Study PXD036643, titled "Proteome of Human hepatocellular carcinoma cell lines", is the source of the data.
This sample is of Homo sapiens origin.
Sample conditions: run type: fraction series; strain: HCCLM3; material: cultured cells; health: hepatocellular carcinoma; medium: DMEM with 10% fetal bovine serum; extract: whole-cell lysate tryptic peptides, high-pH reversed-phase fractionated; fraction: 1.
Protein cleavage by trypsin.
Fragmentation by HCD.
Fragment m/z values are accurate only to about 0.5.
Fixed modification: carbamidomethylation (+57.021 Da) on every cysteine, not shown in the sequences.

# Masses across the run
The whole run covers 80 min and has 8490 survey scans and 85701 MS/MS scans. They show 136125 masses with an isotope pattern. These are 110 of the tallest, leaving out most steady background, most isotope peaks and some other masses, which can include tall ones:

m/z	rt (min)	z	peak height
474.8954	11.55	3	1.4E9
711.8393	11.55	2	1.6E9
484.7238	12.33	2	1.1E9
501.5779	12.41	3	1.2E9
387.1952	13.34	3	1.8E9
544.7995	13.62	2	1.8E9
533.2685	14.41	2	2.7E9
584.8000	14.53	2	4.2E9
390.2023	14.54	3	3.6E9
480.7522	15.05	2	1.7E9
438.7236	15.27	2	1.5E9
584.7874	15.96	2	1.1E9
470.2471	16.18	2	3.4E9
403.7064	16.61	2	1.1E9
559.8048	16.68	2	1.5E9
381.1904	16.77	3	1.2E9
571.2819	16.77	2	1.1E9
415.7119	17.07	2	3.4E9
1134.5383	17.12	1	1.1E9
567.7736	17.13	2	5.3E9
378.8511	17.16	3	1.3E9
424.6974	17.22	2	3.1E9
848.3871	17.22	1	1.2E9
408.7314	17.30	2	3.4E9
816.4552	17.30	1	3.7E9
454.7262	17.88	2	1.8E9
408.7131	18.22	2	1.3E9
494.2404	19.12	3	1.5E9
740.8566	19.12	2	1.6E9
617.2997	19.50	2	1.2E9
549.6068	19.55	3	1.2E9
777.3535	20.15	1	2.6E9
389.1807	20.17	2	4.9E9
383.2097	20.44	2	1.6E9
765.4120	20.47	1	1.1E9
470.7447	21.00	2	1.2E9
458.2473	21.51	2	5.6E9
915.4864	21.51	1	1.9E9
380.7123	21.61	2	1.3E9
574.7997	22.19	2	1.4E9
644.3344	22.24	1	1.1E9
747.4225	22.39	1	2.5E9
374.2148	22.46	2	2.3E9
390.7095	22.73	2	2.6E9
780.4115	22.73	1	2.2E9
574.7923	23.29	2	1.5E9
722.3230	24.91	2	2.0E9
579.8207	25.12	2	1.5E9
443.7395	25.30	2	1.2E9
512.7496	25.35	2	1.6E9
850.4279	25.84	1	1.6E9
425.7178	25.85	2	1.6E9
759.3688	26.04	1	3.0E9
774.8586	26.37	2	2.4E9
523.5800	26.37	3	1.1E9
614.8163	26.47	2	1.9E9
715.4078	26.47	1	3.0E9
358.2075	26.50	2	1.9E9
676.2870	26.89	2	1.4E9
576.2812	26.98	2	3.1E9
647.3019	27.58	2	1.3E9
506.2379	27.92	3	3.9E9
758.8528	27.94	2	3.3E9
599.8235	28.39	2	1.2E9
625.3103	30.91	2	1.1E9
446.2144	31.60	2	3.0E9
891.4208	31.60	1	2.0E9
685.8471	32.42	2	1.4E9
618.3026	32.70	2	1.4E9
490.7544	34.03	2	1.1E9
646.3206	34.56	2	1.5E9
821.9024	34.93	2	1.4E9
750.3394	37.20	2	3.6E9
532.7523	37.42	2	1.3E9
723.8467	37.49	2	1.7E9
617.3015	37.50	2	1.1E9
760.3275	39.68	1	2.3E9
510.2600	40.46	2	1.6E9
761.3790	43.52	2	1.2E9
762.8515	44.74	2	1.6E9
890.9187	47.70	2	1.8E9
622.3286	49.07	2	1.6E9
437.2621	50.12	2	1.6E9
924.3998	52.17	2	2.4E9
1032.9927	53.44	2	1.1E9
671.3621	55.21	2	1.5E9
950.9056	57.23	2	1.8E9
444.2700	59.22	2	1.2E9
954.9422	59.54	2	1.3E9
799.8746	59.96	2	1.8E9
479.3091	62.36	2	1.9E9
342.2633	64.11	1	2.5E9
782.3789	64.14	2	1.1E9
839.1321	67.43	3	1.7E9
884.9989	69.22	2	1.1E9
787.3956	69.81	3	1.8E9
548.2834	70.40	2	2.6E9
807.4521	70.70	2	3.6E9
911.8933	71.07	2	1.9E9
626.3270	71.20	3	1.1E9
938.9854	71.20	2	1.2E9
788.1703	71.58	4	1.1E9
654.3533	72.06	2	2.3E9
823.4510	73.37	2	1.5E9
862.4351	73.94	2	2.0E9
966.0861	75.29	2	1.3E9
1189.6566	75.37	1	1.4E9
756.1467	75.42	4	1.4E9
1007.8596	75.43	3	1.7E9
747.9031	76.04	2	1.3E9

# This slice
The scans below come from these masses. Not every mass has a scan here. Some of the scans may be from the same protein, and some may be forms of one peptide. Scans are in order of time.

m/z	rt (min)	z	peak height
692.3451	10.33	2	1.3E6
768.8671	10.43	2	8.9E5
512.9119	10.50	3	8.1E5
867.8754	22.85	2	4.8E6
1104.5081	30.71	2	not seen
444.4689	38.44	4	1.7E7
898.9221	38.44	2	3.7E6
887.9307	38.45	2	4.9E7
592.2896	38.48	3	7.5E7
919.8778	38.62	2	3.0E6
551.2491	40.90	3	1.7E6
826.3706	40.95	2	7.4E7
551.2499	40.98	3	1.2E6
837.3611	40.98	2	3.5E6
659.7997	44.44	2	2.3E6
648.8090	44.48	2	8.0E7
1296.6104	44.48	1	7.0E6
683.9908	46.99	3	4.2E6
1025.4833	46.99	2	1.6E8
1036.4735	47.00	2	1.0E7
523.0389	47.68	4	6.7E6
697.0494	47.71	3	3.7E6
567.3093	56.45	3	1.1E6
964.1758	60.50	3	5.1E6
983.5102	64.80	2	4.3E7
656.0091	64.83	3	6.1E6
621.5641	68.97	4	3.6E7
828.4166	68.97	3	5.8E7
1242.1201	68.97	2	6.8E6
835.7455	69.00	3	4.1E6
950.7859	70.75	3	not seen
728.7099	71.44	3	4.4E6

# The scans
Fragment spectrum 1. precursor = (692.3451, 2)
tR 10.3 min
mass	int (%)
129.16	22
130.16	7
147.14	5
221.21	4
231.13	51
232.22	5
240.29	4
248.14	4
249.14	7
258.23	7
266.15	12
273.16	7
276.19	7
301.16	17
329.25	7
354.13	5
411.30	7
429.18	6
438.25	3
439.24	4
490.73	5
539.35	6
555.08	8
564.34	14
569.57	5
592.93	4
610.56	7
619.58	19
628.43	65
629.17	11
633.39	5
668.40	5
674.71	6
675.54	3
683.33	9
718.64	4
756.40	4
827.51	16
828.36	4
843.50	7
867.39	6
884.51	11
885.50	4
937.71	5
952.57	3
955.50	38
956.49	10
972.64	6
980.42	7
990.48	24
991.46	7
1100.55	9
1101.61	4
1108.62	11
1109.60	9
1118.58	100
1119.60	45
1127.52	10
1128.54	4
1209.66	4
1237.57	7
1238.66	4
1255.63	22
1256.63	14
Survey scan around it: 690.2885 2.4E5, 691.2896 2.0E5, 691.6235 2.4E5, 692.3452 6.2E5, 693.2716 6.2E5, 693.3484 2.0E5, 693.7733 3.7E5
Explained peaks: 147.14 is y1 +K, 276.19 is y2 +E, 668.40 is y5 +E(+21.98)IK, 884.51 is y7 +SE, 955.50 is y8 +A, 1118.58 is y9 +Y, 1255.63 is y10 +H, 628.43 is y10^2+, 266.15 is b2 +KH, 429.18 is b3 +Y, 867.39 is b7, 980.42 is b8 +I, 1108.62 is b9 +K, 555.08 is b9^2+, 129.16 is y1-H2O, 258.23 is y2-H2O, 1100.55 is y9-H2O, 248.14 is b2-H2O, 249.14 is b2-NH3, 411.30 is b3-H2O, 952.57 is a8, 1209.66 is a10, 619.58 is b10^2+ or y10-H2O^2+, 683.33 is precursor-H2O^2+, 885.50 is y7 isotope, 956.49 is y8 isotope, 1109.60 is b9 isotope, 1119.60 is y9 isotope, 1256.63 is y10 isotope
Match: KHYASEEIKEK + a sodium ion in place of a proton (+21.982 Da) (site open)
Reliability: 90%
Source protein: Spectrin beta chain, non-erythrocytic 1 (SPTBN1, Q01082)

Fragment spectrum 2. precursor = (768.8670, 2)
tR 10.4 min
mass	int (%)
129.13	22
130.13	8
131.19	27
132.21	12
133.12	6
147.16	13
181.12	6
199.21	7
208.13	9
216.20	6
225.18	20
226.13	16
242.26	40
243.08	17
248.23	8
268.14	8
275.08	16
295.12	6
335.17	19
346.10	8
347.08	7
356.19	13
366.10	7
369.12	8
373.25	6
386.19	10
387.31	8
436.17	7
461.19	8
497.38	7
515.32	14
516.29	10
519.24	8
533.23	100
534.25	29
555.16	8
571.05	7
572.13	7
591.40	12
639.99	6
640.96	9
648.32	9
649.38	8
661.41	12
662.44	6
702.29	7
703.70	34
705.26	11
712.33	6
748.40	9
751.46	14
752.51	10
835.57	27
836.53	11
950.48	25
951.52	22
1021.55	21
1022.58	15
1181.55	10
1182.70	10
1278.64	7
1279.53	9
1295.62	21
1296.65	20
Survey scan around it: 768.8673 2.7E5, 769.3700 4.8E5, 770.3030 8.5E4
Explained peaks: 147.16 is y1 +K, 248.23 is y2 +T, 335.17 is y3 +S, 436.17 is y4 +T, 533.23 is y5 +P, 661.41 is y6 +K, 748.40 is y7 +S, 835.57 is y8 +S, 950.48 is y9 +D, 1021.55 is y10 +A, 1181.55 is y11 +C, 591.40 is y11^2+, 1295.62 is y12 +N, 648.32 is y12^2+, 712.33 is y13^2+ +Q, 242.26 is b2 +IQ, 356.19 is b3 +N, 702.29 is b6 +CAD, 129.13 is y1-H2O, 515.32 is y5-H2O, 1278.64 is y12-NH3, 225.18 is b2-NH3, 534.25 is y5 isotope, 662.44 is y6 isotope, 836.53 is y8 isotope, 1022.58 is y10 isotope, 1296.65 is y12 isotope
Match: IQNCADSSKPTSTK
Reliability: 99%
Source protein: Sterile alpha motif domain-containing protein 9 (SAMD9, Q5K651)

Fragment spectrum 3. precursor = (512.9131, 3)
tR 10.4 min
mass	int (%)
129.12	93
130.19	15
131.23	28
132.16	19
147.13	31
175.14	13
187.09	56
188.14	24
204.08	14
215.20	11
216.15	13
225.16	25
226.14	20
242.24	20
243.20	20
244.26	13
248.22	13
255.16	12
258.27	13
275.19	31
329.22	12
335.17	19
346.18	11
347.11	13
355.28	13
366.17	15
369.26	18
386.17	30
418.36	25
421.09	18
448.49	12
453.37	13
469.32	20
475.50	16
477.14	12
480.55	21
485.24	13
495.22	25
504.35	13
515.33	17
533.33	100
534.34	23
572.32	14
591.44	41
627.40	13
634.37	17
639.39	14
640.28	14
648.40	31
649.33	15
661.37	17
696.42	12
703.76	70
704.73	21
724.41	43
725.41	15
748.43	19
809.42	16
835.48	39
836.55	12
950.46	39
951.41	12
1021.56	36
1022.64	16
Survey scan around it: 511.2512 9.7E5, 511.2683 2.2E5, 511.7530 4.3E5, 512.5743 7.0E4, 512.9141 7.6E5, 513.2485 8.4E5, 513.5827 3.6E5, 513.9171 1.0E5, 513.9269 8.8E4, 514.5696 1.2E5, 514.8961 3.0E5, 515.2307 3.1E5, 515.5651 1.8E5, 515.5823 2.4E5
The same neutral mass as scan 2, at another charge and at about the same time. Shared peaks include scan 2's y5, y6, y7, y8, y9, y10, y11^2+ and y12^2+.
Explained peaks: 147.13 is y1 +K, 248.22 is y2 +T, 335.17 is y3 +S, 533.33 is y5 +PT, 661.37 is y6 +K, 748.43 is y7 +S, 835.48 is y8 +S, 418.36 is y8^2+, 950.46 is y9 +D, 1021.56 is y10 +A, 591.44 is y11^2+ +C, 648.40 is y12^2+ +N, 242.24 is b2 +IQ, 129.12 is y1-H2O, 515.33 is y5-H2O, 225.16 is b2-NH3, 386.17 is b7-H2O^2+, 534.34 is y5 isotope, 836.55 is y8 isotope, 951.41 is y9 isotope, 1022.64 is y10 isotope
Match: IQNCADSSKPTSTK
Reliability: 99%
Source protein: Sterile alpha motif domain-containing protein 9 (SAMD9, Q5K651)

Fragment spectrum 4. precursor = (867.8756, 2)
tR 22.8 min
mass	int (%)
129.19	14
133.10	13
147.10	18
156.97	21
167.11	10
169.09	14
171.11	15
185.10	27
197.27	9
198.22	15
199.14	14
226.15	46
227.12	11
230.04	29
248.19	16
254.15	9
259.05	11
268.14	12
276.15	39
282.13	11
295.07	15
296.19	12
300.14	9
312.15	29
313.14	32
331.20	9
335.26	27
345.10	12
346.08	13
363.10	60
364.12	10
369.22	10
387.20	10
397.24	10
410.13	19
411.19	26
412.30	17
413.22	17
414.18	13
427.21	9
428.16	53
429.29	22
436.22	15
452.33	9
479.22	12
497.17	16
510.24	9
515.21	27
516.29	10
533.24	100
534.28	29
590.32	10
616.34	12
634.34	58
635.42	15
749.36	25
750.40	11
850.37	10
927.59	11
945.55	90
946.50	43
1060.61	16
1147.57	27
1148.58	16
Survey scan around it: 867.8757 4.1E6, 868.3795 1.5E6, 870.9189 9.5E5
Explained peaks: 147.10 is y1 +K, 248.19 is y2 +T, 335.26 is y3 +S, 436.22 is y4 +T, 533.24 is y5 +P, 634.34 is y6 +T, 749.36 is y7 +D, 945.55 is y9 +PV, 1060.61 is y10 +D, 1147.57 is y11 +S, 276.15 is b2 +CD, 363.10 is b3 +S, 129.19 is y1-H2O, 616.34 is y6-H2O, 345.10 is b3-H2O, 133.10 is a1, 364.12 is b3 isotope, 534.28 is y5 isotope, 635.42 is y6 isotope, 750.40 is y7 isotope, 946.50 is y9 isotope, 1148.58 is y11 isotope
Match: CDSPQSDPVDTPTSTK
Reliability: 99%
Source protein: Proliferation marker protein Ki-67 (MKI67, P46013)

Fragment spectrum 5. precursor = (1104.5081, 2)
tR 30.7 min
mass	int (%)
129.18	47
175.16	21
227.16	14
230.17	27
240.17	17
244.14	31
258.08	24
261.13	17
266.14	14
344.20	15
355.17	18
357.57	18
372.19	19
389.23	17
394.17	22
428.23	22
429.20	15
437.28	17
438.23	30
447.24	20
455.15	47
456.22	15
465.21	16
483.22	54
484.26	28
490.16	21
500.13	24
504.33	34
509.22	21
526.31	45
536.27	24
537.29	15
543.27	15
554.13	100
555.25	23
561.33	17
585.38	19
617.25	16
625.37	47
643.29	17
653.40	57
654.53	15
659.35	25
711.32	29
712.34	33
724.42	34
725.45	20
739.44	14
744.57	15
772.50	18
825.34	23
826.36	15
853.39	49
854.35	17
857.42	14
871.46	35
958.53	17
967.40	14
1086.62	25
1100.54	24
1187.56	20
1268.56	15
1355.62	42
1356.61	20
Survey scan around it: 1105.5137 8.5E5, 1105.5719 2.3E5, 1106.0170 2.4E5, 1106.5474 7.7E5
Explained peaks: 261.13 is y2 +NK, 389.23 is y3 +Q, 504.33 is y4 +D, 617.25 is y5 +L, 1100.54 is y9, 1187.56 is y10 +S, 1355.62 is y12 +PA, 483.22 is b6, 554.13 is b7 +A, 653.40 is b8 +V, 724.42 is b9 +A, 853.39 is b10 +E, 129.18 is y1-H2O, 372.19 is y3-NH3, 857.42 is y7-NH3, 465.21 is b6-H2O, 536.27 is b7-H2O, 455.15 is a6, 526.31 is a7, 625.37 is a8, 825.34 is a10, 555.25 is b7 isotope, 654.53 is b8 isotope, 725.45 is b9 isotope, 854.35 is b10 isotope, 1356.61 is y12 isotope
Match: SGGSGHAVAEPASPEQELDQNK
Reliability: 99%
Source protein: Proliferation marker protein Ki-67 (MKI67, P46013)

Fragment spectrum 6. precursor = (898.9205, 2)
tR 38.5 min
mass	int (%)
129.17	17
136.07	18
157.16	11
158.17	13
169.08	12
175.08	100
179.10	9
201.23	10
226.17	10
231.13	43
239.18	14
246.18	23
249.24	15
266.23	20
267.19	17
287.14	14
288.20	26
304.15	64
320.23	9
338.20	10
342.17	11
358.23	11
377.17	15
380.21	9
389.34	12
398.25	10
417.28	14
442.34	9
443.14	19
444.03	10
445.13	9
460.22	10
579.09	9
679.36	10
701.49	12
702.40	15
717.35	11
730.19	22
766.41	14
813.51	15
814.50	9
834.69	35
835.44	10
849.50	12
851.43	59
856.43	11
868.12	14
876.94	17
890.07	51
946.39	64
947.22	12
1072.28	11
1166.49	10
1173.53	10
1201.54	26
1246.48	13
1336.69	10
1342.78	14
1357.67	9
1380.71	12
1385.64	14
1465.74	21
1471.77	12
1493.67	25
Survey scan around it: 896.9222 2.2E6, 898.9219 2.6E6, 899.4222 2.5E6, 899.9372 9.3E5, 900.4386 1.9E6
Explained peaks: 175.08 is y1 +R, 304.15 is y2 +E, 851.43 is y7, 766.41 is y13^2+, 834.69 is y14^2+ +H, 266.23 is b2 +KH, 730.19 is b6, 946.39 is b8 +TD, 1201.54 is b11 +IAA, 1493.67 is b13 +YE, 157.16 is y1-H2O, 158.17 is y1-NH3, 287.14 is y2-NH3, 1385.64 is y12-NH3, 377.17 is b3-H2O, 1173.53 is a11, 890.07 is precursor-H2O^2+, 136.07 is Imm-Y, 947.22 is b8 isotope
Match: KHEAIETDIAAYEER with a sodium ion in place of a proton (+21.982 Da); the site is not settled
Reliability: 90%
Source protein: Spectrin beta chain, non-erythrocytic 1 (SPTBN1, Q01082)

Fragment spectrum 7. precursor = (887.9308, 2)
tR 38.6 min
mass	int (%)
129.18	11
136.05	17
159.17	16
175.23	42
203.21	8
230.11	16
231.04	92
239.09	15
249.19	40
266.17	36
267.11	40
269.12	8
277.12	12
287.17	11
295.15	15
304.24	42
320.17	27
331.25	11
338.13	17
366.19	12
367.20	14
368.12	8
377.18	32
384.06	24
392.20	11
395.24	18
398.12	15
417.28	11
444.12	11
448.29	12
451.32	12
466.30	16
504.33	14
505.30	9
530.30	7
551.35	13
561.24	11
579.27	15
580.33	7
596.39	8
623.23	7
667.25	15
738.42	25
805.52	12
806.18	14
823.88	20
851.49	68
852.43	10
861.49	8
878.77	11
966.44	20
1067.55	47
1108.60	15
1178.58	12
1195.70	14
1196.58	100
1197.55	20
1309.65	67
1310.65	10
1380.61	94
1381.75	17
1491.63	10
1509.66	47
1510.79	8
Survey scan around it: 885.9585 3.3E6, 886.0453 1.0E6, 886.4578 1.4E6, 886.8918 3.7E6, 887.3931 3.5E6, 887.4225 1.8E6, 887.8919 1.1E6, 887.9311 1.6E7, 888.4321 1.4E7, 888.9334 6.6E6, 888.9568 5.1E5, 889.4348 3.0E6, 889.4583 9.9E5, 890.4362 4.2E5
Relative to scan 6, this peptide measures about 21.98 Da lighter. Recurring here: that scan's b2, y1, y2 and y7. Moved by the same mass, divided by the ion's charge: scan 6's y14^2+ to 823.88.
Explained peaks: 175.23 is y1 +R, 304.24 is y2 +E, 596.39 is y4 +YE, 667.25 is y5 +A, 738.42 is y6 +A, 851.49 is y7 +I, 966.44 is y8 +D, 1067.55 is y9 +T, 1196.58 is y10 +E, 1309.65 is y11 +I, 1380.61 is y12 +A, 1509.66 is y13 +E, 823.88 is y14^2+ +H, 266.17 is b2 +KH, 395.24 is b3 +E, 466.30 is b4 +A, 1108.60 is b10, 287.17 is y2-NH3, 417.28 is y7-H2O^2+, 1178.58 is y10-H2O, 249.19 is b2-NH3, 377.18 is b3-H2O, 448.29 is b4-H2O, 367.20 is a3, 551.35 is a5, 579.27 is b5 or y4-NH3, 878.77 is precursor-H2O^2+, 136.05 is Imm-Y, 852.43 is y7 isotope, 1197.55 is y10 isotope, 1310.65 is y11 isotope, 1381.75 is y12 isotope, 1510.79 is y13 isotope
Match: KHEAIETDIAAYEER
Reliability: 99%
Source protein: Spectrin beta chain, non-erythrocytic 1 (SPTBN1, Q01082)

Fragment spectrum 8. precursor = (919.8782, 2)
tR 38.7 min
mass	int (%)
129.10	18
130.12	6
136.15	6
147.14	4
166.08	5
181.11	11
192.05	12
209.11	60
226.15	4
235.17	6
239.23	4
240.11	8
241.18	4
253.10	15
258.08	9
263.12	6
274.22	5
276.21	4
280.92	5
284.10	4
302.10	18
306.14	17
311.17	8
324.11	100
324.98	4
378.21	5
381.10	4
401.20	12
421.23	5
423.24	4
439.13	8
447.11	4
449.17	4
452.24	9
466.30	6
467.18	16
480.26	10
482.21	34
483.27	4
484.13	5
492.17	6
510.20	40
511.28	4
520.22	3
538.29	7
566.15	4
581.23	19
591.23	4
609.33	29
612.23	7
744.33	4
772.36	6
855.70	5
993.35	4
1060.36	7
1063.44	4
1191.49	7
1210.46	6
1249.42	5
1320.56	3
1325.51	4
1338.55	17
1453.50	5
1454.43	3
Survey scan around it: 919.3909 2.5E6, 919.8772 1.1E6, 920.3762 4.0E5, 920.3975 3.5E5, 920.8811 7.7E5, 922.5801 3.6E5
Explained peaks: 147.14 is y1 +K, 276.21 is y2 +E, 480.26 is y8^2+, 1060.36 is y9 +T, 1191.49 is y10 +M, 1338.55 is y11 +F, 1453.50 is y12 +D, 1249.42 is b10, 129.10 is y1-H2O, 258.08 is y2-H2O, 239.23 is b2-H2O, 240.11 is b2-NH3, 484.13 is b4-NH3, 482.21 is b8-H2O^2+, 1454.43 is y12 isotope
Match: KQEDFMTTMDANEEK with a sodium ion in place of a proton (+21.982 Da) (unlocalised)
Reliability: 90%
Source protein: Spectrin beta chain, non-erythrocytic 1 (SPTBN1, Q01082)

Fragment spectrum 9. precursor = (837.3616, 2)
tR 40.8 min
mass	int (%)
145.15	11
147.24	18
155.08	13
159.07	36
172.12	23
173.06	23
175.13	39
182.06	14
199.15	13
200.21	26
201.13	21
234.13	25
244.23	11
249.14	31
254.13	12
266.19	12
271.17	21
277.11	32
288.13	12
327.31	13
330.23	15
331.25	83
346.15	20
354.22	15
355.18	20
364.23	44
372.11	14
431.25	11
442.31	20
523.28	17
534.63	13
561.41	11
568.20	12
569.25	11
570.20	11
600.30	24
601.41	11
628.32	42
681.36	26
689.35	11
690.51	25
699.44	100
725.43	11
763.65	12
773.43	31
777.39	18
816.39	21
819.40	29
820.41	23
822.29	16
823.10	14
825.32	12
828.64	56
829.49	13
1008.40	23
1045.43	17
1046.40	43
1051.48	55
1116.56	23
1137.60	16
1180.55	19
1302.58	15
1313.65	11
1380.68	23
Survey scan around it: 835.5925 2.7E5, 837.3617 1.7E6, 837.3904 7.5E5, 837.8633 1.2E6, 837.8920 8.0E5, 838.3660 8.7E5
Explained peaks: 175.13 is y1 +R, 689.35 is y6, 820.41 is y7 +M, 1046.40 is y9 +PE, 699.44 is y12^2+ +SLE(+21.98), 277.11 is b2 +FE, 364.23 is b3 +S, 628.32 is b5 +LE(+21.98), 725.43 is b6 +P, 244.23 is y2-H2O, 346.15 is b3-H2O, 249.14 is a2, 600.30 is a5, 828.64 is precursor-H2O^2+
Match: FESLEPEMNNQASR and a sodium ion in place of a proton (+21.982 Da), position not fixed by the fragments
Reliability: 90%
Source protein: Spectrin beta chain, non-erythrocytic 1 (SPTBN1, Q01082)

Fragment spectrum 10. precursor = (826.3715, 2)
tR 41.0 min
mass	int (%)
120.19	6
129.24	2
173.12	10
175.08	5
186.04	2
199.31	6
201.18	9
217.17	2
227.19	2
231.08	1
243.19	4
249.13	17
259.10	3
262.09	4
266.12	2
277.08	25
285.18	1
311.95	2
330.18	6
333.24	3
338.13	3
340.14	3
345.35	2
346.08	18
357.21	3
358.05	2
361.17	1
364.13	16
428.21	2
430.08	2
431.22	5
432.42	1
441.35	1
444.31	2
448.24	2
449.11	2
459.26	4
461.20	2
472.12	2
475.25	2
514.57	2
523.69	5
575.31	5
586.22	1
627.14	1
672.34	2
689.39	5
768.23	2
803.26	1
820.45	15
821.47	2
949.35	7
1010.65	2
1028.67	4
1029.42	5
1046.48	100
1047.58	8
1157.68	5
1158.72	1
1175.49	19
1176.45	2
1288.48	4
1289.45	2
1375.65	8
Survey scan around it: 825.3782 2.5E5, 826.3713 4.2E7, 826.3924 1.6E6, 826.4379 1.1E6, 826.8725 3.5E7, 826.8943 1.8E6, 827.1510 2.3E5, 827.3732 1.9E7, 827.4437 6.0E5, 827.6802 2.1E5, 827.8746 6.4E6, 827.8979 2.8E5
Relative to scan 9, this peptide measures about 21.98 Da lighter. Shared peaks include scan 9's b2, b3, y1, y6, y7 and y9.
Explained peaks: 175.08 is y1 +R, 262.09 is y2 +S, 333.24 is y3 +A, 461.20 is y4 +Q, 575.31 is y5 +N, 689.39 is y6 +N, 820.45 is y7 +M, 949.35 is y8 +E, 475.25 is y8^2+, 1046.48 is y9 +P, 523.69 is y9^2+, 1175.49 is y10 +E, 1288.48 is y11 +L, 1375.65 is y12 +S, 277.08 is b2 +FE, 364.13 is b3 +S, 1029.42 is y9-NH3, 259.10 is b2-H2O, 346.08 is b3-H2O, 459.26 is b4-H2O, 249.13 is a2, 821.47 is y7 isotope, 1047.58 is y9 isotope, 1176.45 is y10 isotope, 1289.45 is y11 isotope
Match: FESLEPEMNNQASR
Reliability: 99%
Source protein: Spectrin beta chain, non-erythrocytic 1 (SPTBN1, Q01082)

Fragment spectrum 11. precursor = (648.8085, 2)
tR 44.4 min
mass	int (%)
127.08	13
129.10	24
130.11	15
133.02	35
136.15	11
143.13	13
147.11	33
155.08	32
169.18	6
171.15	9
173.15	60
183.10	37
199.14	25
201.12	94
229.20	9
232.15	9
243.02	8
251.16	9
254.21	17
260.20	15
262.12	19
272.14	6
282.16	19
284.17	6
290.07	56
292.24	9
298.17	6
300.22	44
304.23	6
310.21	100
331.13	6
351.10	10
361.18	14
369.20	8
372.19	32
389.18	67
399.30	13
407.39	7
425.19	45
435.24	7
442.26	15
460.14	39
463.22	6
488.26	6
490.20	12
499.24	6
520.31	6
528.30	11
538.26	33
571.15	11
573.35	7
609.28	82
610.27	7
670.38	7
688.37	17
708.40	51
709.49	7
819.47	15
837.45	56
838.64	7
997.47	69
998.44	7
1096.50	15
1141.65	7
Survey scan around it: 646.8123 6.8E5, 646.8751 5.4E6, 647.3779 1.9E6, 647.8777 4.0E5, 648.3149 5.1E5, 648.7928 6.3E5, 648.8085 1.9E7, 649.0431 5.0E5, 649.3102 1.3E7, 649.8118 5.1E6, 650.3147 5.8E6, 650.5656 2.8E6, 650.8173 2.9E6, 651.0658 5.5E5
Explained peaks: 147.11 is y1 +K, 310.21 is y2 +Y, 425.19 is y3 +D, 538.26 is y4 +L, 609.28 is y5 +A, 708.40 is y6 +V, 837.45 is y7 +E, 997.47 is y8 +C, 499.24 is y8^2+, 1096.50 is y9 +V, 201.12 is b2 +EA, 300.22 is b3 +V, 460.14 is b4 +C, 688.37 is b6 +EV, 129.10 is y1-H2O, 292.24 is y2-H2O, 520.31 is y4-H2O, 819.47 is y7-H2O, 490.20 is y8-H2O^2+, 183.10 is b2-H2O, 282.16 is b3-H2O, 442.26 is b4-H2O, 571.15 is b5-H2O, 670.38 is b6-H2O, 173.15 is a2, 272.14 is a3, 136.15 is Imm-Y, 610.27 is y5 isotope, 709.49 is y6 isotope, 838.64 is y7 isotope, 998.44 is y8 isotope
Match: EAVCEVALDYK
Reliability: 99%
Source protein: Spectrin beta chain, non-erythrocytic 1 (SPTBN1, Q01082)

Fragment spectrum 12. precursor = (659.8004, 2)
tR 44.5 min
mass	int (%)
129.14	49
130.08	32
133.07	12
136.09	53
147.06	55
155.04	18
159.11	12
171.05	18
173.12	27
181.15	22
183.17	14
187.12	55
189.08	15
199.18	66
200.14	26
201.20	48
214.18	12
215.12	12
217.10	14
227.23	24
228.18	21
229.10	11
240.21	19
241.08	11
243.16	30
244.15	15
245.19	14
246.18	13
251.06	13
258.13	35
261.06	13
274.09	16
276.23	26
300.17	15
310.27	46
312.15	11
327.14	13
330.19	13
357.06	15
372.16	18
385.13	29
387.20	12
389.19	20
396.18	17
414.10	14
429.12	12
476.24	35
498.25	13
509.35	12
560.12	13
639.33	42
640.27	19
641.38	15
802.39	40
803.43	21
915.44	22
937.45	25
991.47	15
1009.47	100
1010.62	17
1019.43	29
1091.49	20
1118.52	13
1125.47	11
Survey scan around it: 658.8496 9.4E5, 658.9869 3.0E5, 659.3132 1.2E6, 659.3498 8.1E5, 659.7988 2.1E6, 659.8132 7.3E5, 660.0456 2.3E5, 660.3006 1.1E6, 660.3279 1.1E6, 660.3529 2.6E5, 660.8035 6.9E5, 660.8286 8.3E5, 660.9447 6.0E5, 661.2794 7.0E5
Against scan 11, the neutral mass is about 21.98 Da heavier. The peaks in common include scan 11's b2, b3, y1 and y2. Moved by the same mass: scan 11's y8 to 1019.43, y9 to 1118.52.
Explained peaks: 147.06 is y1 +K, 310.27 is y2 +Y, 1019.43 is y8, 1118.52 is y9 +V, 201.20 is b2 +EA, 300.17 is b3 +V, 1009.47 is b9, 129.14 is y1-H2O, 429.12 is y3-H2O, 183.17 is b2-H2O, 991.47 is b9-H2O, 173.12 is a2, 560.12 is y4 or y9^2+, 136.09 is Imm-Y, 1010.62 is b9 isotope
Match: EAVCEVALDYK with a sodium ion in place of a proton (+21.982 Da); the site is not settled
Reliability: 90%
Source protein: Spectrin beta chain, non-erythrocytic 1 (SPTBN1, Q01082)

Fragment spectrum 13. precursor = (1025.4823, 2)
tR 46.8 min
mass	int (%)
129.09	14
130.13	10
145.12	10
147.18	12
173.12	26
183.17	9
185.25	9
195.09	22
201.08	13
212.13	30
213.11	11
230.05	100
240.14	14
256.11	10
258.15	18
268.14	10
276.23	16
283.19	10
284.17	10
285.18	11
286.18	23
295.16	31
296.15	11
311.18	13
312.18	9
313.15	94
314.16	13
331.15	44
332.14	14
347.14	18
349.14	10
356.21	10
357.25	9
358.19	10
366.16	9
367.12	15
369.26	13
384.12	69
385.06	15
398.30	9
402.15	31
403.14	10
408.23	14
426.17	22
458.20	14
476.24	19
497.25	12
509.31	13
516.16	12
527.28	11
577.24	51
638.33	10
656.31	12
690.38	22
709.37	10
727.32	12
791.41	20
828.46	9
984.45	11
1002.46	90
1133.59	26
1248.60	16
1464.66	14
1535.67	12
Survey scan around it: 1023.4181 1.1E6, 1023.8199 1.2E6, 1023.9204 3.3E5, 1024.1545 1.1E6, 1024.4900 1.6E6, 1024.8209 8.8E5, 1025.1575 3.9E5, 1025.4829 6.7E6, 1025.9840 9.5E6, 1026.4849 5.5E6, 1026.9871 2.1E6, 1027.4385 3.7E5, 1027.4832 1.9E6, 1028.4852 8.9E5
Explained peaks: 147.18 is y1 +K, 276.23 is y2 +E, 347.14 is y3 +A, 476.24 is y4 +E, 577.24 is y5 +T, 690.38 is y6 +L, 791.41 is y7 +T, 1002.46 is y9 +PN, 1133.59 is y10 +M, 1248.60 is y11 +D, 1464.66 is y13 +SE, 1535.67 is y14 +A, 230.05 is b2 +TQ, 331.15 is b3 +T, 402.15 is b4 +A, 129.09 is y1-H2O, 258.15 is y2-H2O, 458.20 is y4-H2O, 984.45 is y9-H2O, 212.13 is b2-H2O, 313.15 is b3-H2O, 384.12 is b4-H2O, 497.25 is b5-H2O, 656.31 is b7-NH3, 385.06 is b4-H2O isotope, 403.14 is b4 isotope
Match: TQTAIASEDMPNTLTEAEK
Reliability: 99%
Source protein: Spectrin beta chain, non-erythrocytic 1 (SPTBN1, Q01082)

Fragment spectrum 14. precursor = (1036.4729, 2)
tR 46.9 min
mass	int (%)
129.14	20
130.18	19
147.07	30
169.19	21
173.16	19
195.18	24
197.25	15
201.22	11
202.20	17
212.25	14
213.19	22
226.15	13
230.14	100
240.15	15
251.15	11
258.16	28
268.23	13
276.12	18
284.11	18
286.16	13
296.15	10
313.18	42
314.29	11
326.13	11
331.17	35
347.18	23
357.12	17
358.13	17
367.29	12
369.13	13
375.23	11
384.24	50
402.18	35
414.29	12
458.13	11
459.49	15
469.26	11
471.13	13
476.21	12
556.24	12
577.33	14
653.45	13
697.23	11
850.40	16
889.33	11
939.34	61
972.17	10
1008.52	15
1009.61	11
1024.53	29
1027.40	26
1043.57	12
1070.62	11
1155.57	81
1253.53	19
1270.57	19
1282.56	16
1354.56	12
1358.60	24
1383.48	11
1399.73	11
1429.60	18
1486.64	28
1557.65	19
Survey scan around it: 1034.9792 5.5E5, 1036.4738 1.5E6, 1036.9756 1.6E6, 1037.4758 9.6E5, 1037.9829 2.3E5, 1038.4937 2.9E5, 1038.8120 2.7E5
Against scan 13, this peptide measures about 21.98 Da heavier. The peaks in common include scan 13's b2, b3, b4, y1, y2, y3, y4 and y5. Shifted by that mass: that scan's y11 to 1270.57, y13 to 1486.64, y14 to 1557.65.
Explained peaks: 147.07 is y1 +K, 276.12 is y2 +E, 347.18 is y3 +A, 476.21 is y4 +E, 577.33 is y5 +T, 1270.57 is y11, 1399.73 is y12 +E, 1486.64 is y13 +S, 1557.65 is y14 +A, 230.14 is b2 +TQ, 331.17 is b3 +T, 402.18 is b4 +A, 939.34 is b9, 129.14 is y1-H2O, 258.16 is y2-H2O, 458.13 is y4-H2O, 213.19 is b2-NH3, 313.18 is b3-H2O, 384.24 is b4-H2O, 202.20 is a2, 1354.56 is a13, 1253.53 is y11-NH3 or a12, 1027.40 is precursor-H2O^2+
Match: TQTAIASEDMPNTLTEAEK with a sodium ion in place of a proton (+21.982 Da); the site is not settled
Reliability: 90%
Source protein: Spectrin beta chain, non-erythrocytic 1 (SPTBN1, Q01082)

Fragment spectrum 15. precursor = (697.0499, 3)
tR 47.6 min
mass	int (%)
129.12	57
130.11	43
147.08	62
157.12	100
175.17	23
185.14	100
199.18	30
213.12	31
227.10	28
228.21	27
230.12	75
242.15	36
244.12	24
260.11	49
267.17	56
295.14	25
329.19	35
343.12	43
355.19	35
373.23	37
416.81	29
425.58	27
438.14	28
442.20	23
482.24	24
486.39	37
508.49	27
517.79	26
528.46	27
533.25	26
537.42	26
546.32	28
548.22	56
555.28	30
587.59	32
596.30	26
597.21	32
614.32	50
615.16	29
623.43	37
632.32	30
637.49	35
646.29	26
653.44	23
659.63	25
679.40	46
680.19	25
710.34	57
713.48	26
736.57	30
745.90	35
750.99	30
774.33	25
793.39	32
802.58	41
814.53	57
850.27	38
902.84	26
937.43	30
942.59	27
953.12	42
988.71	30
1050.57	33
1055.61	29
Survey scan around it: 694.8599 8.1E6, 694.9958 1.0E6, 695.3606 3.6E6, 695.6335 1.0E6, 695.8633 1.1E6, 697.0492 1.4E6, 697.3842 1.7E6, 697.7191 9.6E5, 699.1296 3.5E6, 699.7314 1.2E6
Explained peaks: 147.08 is y1 +K, 260.11 is y2 +I, 486.39 is y4 +LL, 614.32 is y5 +Q, 713.48 is y6 +V, 814.53 is y7 +T, 942.59 is y8 +Q, 1055.61 is y9 +L, 528.46 is y9^2+, 750.99 is y13^2+, 902.84 is y16^2+ +STD, 953.12 is y17^2+ +T, 988.71 is y18^2+ +A, 659.63 is y18^3+, 185.14 is b2 +LA, 295.14 is b6^2+, 517.79 is b10^2+, 802.58 is b15^2+, 129.12 is y1-H2O, 242.15 is y2-H2O, 157.12 is a2, 355.19 is b4-H2O or y3-H2O, 373.23 is y3 or b4
Match: LATSTDHGHNLQTVQLLIK
Reliability: 99%
Source protein: Spectrin beta chain, non-erythrocytic 1 (SPTBN1, Q01082)

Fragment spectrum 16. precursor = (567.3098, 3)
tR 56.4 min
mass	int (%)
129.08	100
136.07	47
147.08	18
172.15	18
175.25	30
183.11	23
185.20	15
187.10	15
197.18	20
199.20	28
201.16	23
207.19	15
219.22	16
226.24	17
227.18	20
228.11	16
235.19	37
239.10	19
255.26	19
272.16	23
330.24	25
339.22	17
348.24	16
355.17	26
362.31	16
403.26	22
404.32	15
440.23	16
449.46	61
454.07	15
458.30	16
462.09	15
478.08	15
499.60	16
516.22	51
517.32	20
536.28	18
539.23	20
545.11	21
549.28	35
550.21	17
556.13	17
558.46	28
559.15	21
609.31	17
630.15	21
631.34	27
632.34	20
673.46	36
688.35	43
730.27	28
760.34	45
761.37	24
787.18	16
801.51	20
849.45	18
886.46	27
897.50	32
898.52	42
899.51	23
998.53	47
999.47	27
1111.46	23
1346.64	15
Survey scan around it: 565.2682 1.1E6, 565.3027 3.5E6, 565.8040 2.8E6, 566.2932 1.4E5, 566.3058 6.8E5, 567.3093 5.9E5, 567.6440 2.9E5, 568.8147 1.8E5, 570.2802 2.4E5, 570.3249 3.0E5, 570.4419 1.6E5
Explained peaks: 175.25 is y1 +R, 272.16 is y2 +P, 403.26 is y3 +M, 516.22 is y4 +I, 631.34 is y5 +D, 760.34 is y6 +E, 897.50 is y7 +H, 998.53 is y8 +T, 499.60 is y8^2+, 1111.46 is y9 +L, 556.13 is y9^2+, 630.15 is y10^2+ +F, 673.46 is y11^2+ +S, 730.27 is y12^2+ +I, 355.17 is b3 +KLI, 449.46 is y7^2+ or y11^3+, 517.32 is y4 isotope, 761.37 is y6 isotope, 999.47 is y8 isotope
Match: KLISFLTHEDIMPR
Reliability: 99%
Source protein: Sterile alpha motif domain-containing protein 9 (SAMD9, Q5K651)

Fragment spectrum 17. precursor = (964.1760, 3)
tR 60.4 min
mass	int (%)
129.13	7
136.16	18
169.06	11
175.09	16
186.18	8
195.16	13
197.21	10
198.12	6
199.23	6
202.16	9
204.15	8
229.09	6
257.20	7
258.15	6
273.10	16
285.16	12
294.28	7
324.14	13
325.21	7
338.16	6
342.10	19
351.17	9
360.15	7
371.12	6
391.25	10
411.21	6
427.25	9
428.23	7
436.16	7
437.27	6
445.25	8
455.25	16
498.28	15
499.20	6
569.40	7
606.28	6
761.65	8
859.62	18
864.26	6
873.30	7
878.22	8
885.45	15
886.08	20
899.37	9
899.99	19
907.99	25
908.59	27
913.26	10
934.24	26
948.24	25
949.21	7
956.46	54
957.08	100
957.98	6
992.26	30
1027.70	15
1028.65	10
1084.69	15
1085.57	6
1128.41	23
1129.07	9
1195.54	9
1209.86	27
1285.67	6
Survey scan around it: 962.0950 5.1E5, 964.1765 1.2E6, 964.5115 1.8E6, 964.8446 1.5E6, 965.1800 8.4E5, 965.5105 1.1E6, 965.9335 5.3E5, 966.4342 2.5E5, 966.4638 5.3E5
Explained peaks: 175.09 is y1 +R, 956.46 is y8, 1084.69 is y9 +Q, 878.22 is y14^2+, 992.26 is y16^2+ +DL, 411.21 is b7^2+, 908.59 is b8 +S, 498.28 is y4-H2O, 202.16 is y3^2+ or b3-H2O^2+, 136.16 is Imm-Y, 1085.57 is y9 isotope
Match: EKYESLASDLLEWIEQTIIILNNR
Reliability: 30%
Source protein: Spectrin beta chain, non-erythrocytic 1 (SPTBN1, Q01082), if the peptide is right

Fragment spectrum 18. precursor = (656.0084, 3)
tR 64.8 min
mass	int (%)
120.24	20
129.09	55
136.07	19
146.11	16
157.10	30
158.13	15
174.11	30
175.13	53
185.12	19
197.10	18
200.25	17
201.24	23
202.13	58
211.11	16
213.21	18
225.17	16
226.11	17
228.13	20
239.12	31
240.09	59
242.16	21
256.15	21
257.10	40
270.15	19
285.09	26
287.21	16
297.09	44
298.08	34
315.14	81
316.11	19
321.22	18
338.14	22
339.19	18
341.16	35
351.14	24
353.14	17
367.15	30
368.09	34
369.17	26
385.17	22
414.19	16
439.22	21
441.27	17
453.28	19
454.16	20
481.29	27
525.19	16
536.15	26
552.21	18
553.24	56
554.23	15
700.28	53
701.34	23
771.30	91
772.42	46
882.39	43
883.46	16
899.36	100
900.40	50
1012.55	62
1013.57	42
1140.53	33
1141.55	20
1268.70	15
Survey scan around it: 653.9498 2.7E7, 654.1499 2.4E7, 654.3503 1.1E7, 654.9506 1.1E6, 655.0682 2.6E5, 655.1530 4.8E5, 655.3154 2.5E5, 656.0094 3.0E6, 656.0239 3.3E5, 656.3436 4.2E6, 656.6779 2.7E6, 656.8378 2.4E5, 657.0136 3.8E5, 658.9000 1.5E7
Explained peaks: 175.13 is y1 +R, 338.14 is y2 +Y, 439.22 is y3 +T, 553.24 is y4 +N, 700.28 is y5 +F, 771.30 is y6 +A, 899.36 is y7 +Q, 1012.55 is y8 +L, 1140.53 is y9 +Q, 1268.70 is y10 +Q, 202.13 is b2 +NS, 315.14 is b3 +L, 414.19 is b4 +V, 157.10 is y1-H2O, 321.22 is y2-NH3, 536.15 is y4-NH3, 297.09 is b3-H2O, 453.28 is b5-H2O, 454.16 is b5-NH3, 552.21 is b6-H2O, 174.11 is a2, 287.21 is a3, 136.07 is Imm-Y, 554.23 is y4 isotope, 701.34 is y5 isotope, 772.42 is y6 isotope, 900.40 is y7 isotope, 1013.57 is y8 isotope, 1141.55 is y9 isotope
Match: NSLVGVQQQLQAFNTYR
Reliability: 99%
Source protein: Spectrin beta chain, non-erythrocytic 1 (SPTBN1, Q01082)

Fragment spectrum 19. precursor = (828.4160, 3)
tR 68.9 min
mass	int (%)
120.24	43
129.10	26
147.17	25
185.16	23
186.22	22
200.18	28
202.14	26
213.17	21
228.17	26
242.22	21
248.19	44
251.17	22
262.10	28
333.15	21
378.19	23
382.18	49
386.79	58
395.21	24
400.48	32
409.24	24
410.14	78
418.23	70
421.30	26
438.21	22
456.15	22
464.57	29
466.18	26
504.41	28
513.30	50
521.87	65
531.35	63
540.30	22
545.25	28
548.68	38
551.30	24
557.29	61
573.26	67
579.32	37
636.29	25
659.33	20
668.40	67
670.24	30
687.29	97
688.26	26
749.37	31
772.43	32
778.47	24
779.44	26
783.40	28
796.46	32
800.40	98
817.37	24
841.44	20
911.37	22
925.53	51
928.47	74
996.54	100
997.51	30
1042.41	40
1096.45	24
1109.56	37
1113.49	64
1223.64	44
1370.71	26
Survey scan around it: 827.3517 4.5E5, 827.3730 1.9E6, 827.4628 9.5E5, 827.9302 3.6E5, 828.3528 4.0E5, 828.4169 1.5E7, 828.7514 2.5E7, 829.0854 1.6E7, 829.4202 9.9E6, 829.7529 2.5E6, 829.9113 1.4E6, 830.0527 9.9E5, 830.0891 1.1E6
Explained peaks: 147.17 is y1 +K, 248.19 is y2 +T, 418.23 is y4 +GL, 531.35 is y5 +L, 668.40 is y6 +H, 796.46 is y7 +Q, 925.53 is y8 +E, 996.54 is y9 +A, 1109.56 is y10 +L, 1223.64 is y11 +N, 1370.71 is y12 +F, 202.14 is b2 +SN, 410.14 is b4 +AH, 573.26 is b5 +Y, 687.29 is b6 +N, 800.40 is b7 +L, 928.47 is b8 +Q, 464.57 is b8^2+, 1042.41 is b9 +N, 521.87 is b9^2+, 1113.49 is b10 +A, 557.29 is b10^2+, 129.10 is y1-H2O, 779.44 is y7-NH3, 670.24 is b6-NH3, 783.40 is b7-NH3, 911.37 is b8-NH3, 1096.45 is b10-NH3, 545.25 is a5, 659.33 is a6, 778.47 is y14^2+ or y7-H2O, 120.24 is Imm-F, 688.26 is b6 isotope, 997.51 is y9 isotope
Match: SNAHYNLQNAFNLAEQHLGLTK
Reliability: 99%
Source protein: Spectrin beta chain, non-erythrocytic 1 (SPTBN1, Q01082)

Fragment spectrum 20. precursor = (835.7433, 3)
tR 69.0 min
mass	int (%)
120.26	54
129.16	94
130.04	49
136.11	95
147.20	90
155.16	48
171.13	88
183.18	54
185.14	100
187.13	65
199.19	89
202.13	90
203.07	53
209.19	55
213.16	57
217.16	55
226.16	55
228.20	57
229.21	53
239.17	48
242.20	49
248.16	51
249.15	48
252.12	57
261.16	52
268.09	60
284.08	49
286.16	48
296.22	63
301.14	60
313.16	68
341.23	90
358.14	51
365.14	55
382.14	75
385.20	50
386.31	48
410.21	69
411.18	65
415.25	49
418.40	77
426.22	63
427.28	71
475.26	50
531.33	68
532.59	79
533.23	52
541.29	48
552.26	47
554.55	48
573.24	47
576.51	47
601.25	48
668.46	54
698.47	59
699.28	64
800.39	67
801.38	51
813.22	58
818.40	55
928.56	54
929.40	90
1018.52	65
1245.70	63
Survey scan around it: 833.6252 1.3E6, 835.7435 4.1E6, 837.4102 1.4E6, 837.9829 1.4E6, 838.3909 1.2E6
Against scan 19, the neutral mass is about 21.98 Da heavier. Recurring here: scan 19's b5, b7, b8, y1, y2, y4, y5 and y6. Moved by the same mass: scan 19's y9 to 1018.52, y11 to 1245.70.
Explained peaks: 147.20 is y1 +K, 248.16 is y2 +T, 418.40 is y4 +GL, 531.33 is y5 +L, 668.46 is y6 +H, 1018.52 is y9 +AE(+21.98)Q, 1245.70 is y11 +NL, 202.13 is b2 +SN, 410.21 is b4 +AH, 573.24 is b5 +Y, 800.39 is b7 +NL, 928.56 is b8 +Q, 129.16 is y1-H2O, 120.26 is Imm-F, 136.11 is Imm-Y
Match: SNAHYNLQNAFNLAEQHLGLTK with a sodium ion in place of a proton (+21.982 Da); the site is not settled
Reliability: 90%
Source protein: Spectrin beta chain, non-erythrocytic 1 (SPTBN1, Q01082)

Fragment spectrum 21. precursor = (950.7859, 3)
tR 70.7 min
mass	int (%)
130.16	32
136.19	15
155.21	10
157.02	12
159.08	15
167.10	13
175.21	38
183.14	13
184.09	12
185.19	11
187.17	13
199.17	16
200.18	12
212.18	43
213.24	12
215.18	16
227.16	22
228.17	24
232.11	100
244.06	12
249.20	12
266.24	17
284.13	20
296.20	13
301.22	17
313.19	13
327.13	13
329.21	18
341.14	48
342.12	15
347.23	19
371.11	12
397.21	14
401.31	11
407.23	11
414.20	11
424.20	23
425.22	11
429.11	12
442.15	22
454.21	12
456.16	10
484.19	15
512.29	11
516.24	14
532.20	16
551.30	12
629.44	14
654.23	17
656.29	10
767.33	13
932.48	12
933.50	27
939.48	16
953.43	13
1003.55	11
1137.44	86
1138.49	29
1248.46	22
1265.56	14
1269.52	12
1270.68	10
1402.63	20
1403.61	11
Explained peaks: 175.21 is y1 +R, 232.11 is y2 +G, 347.23 is y3 +N(+0.98), 654.23 is y5 +FC, 767.33 is y6 +I, 953.43 is y7 +W, 1137.44 is y9 +PS, 1265.56 is y10 +Q, 1402.63 is y11 +H, 414.20 is b4, 136.19 is Imm-Y, 159.08 is Imm-W, 1138.49 is y9 isotope, 1403.61 is y11 isotope
Match: TTPNETISTLNLYHQPSWIFCN(+0.98)GR
Reliability: 90%
Source protein: Sterile alpha motif domain-containing protein 9 (SAMD9, Q5K651)

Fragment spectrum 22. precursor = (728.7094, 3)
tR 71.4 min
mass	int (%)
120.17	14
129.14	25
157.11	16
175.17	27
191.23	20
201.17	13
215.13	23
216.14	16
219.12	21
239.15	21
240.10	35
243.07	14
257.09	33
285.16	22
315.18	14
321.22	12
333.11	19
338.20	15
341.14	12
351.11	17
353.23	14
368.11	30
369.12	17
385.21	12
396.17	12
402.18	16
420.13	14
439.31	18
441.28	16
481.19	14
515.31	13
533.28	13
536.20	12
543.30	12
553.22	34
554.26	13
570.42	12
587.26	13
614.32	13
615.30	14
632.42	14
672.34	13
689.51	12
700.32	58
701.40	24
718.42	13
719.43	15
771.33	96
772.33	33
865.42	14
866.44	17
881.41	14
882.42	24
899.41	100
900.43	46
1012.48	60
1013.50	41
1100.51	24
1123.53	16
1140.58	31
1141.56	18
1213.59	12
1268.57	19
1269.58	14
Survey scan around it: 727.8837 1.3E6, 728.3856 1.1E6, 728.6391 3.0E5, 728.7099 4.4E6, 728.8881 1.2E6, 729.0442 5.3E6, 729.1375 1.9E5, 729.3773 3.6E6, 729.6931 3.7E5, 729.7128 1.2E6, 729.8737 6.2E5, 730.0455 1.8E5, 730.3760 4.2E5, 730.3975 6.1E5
Against scan 18, this peptide measures about 218.10 Da heavier. The peaks in common include scan 18's y3, y4, y5, y6, y7, y8, y9 and y10. Shifted by that mass: that scan's b2 to 420.13 (b4 here), b3 to 533.28 (b5 here), b4 to 632.42 (b6 here).
Explained peaks: 175.17 is y1 +R, 338.20 is y2 +Y, 439.31 is y3 +T, 553.22 is y4 +N, 700.32 is y5 +F, 771.33 is y6 +A, 899.41 is y7 +Q, 1012.48 is y8 +L, 1140.58 is y9 +Q, 1268.57 is y10 +Q, 219.12 is b2 +FA, 333.11 is b3 +N, 420.13 is b4 +S, 533.28 is b5 +L, 632.42 is b6 +V, 587.26 is b11^2+, 157.11 is y1-H2O, 536.20 is y4-NH3, 881.41 is y7-H2O, 882.42 is y7-NH3, 1123.53 is y9-NH3, 201.17 is b2-H2O, 315.18 is b3-H2O, 402.18 is b4-H2O, 515.31 is b5-H2O, 614.32 is b6-H2O, 615.30 is b6-NH3, 672.34 is b7-NH3, 554.26 is y4 isotope, 701.40 is y5 isotope, 772.33 is y6 isotope, 900.43 is y7 isotope, 1013.50 is y8 isotope, 1141.56 is y9 isotope, 1269.58 is y10 isotope
Match: FANSLVGVQQQLQAFNTYR
Reliability: 99%
Source protein: Spectrin beta chain, non-erythrocytic 1 (SPTBN1, Q01082)

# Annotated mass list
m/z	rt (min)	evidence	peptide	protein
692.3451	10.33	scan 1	KHYASEEIKEK plus a sodium ion in place of a proton (+21.982 Da), site not determined	SPTBN1
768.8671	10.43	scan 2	IQNCADSSKPTSTK	SAMD9
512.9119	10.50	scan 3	IQNCADSSKPTSTK	SAMD9
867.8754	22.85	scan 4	CDSPQSDPVDTPTSTK	MKI67
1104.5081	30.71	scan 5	SGGSGHAVAEPASPEQELDQNK	MKI67
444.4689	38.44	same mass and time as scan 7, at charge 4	KHEAIETDIAAYEER	SPTBN1
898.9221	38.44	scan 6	KHEAIETDIAAYEER plus a sodium ion in place of a proton (+21.982 Da), site not determined	SPTBN1
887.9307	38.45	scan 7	KHEAIETDIAAYEER	SPTBN1
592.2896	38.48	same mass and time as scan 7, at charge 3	KHEAIETDIAAYEER	SPTBN1
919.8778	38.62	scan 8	KQEDFMTTMDANEEK and a sodium ion in place of a proton (+21.982 Da), position not fixed by the fragments	SPTBN1
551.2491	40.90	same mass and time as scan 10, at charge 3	FESLEPEMNNQASR	SPTBN1
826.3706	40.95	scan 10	FESLEPEMNNQASR	SPTBN1
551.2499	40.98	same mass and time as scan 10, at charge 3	FESLEPEMNNQASR	SPTBN1
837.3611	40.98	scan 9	FESLEPEMNNQASR plus a sodium ion in place of a proton (+21.982 Da), site not determined	SPTBN1
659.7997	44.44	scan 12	EAVCEVALDYK and a sodium ion in place of a proton (+21.982 Da), position not fixed by the fragments	SPTBN1
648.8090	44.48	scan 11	EAVCEVALDYK	SPTBN1
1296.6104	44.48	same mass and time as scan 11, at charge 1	EAVCEVALDYK	SPTBN1
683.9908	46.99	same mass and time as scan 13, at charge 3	TQTAIASEDMPNTLTEAEK	SPTBN1
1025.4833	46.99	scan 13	TQTAIASEDMPNTLTEAEK	SPTBN1
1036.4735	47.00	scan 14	TQTAIASEDMPNTLTEAEK and a sodium ion in place of a proton (+21.982 Da), position not fixed by the fragments	SPTBN1
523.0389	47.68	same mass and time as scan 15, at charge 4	LATSTDHGHNLQTVQLLIK	SPTBN1
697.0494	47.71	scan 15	LATSTDHGHNLQTVQLLIK	SPTBN1
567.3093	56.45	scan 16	KLISFLTHEDIMPR	SAMD9
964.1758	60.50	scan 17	EKYESLASDLLEWIEQTIIILNNR (only a guess)	SPTBN1, if the peptide is right
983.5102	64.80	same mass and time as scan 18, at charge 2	NSLVGVQQQLQAFNTYR	SPTBN1
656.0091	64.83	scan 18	NSLVGVQQQLQAFNTYR	SPTBN1
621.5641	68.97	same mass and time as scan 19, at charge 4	SNAHYNLQNAFNLAEQHLGLTK	SPTBN1
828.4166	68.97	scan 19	SNAHYNLQNAFNLAEQHLGLTK	SPTBN1
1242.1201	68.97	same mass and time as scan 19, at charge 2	SNAHYNLQNAFNLAEQHLGLTK	SPTBN1
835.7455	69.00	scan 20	SNAHYNLQNAFNLAEQHLGLTK and a sodium ion in place of a proton (+21.982 Da), position not fixed by the fragments	SPTBN1
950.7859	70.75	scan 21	TTPNETISTLNLYHQPSWIFCN(+0.98)GR	SAMD9
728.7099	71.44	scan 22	FANSLVGVQQQLQAFNTYR	SPTBN1

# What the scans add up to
- Scans 1, 6, 7, 8, 9, 10, 11, 12, 13, 14, 15, 18, 19, 20 and 22: 10 peptides of Spectrin beta chain, non-erythrocytic 1 (SPTBN1, Q01082). These scans cover residues 228-249, 330-348, 463-477, 891-904, 1081-1099, 1210-1224, 1507-1525, 1981-1991 and 2259-2269 of its 2364 residues. Scan 17 may belong here too.
- Scans 2, 3, 16 and 21: 3 peptides of Sterile alpha motif domain-containing protein 9 (SAMD9, Q5K651). These scans cover residues 474-497, 523-536 and 718-731 of its 1589 residues.
- Scans 4 and 5: 2 peptides of Proliferation marker protein Ki-67 (MKI67, P46013). These scans cover residues 296-317 and 1251-1266 of its 3256 residues.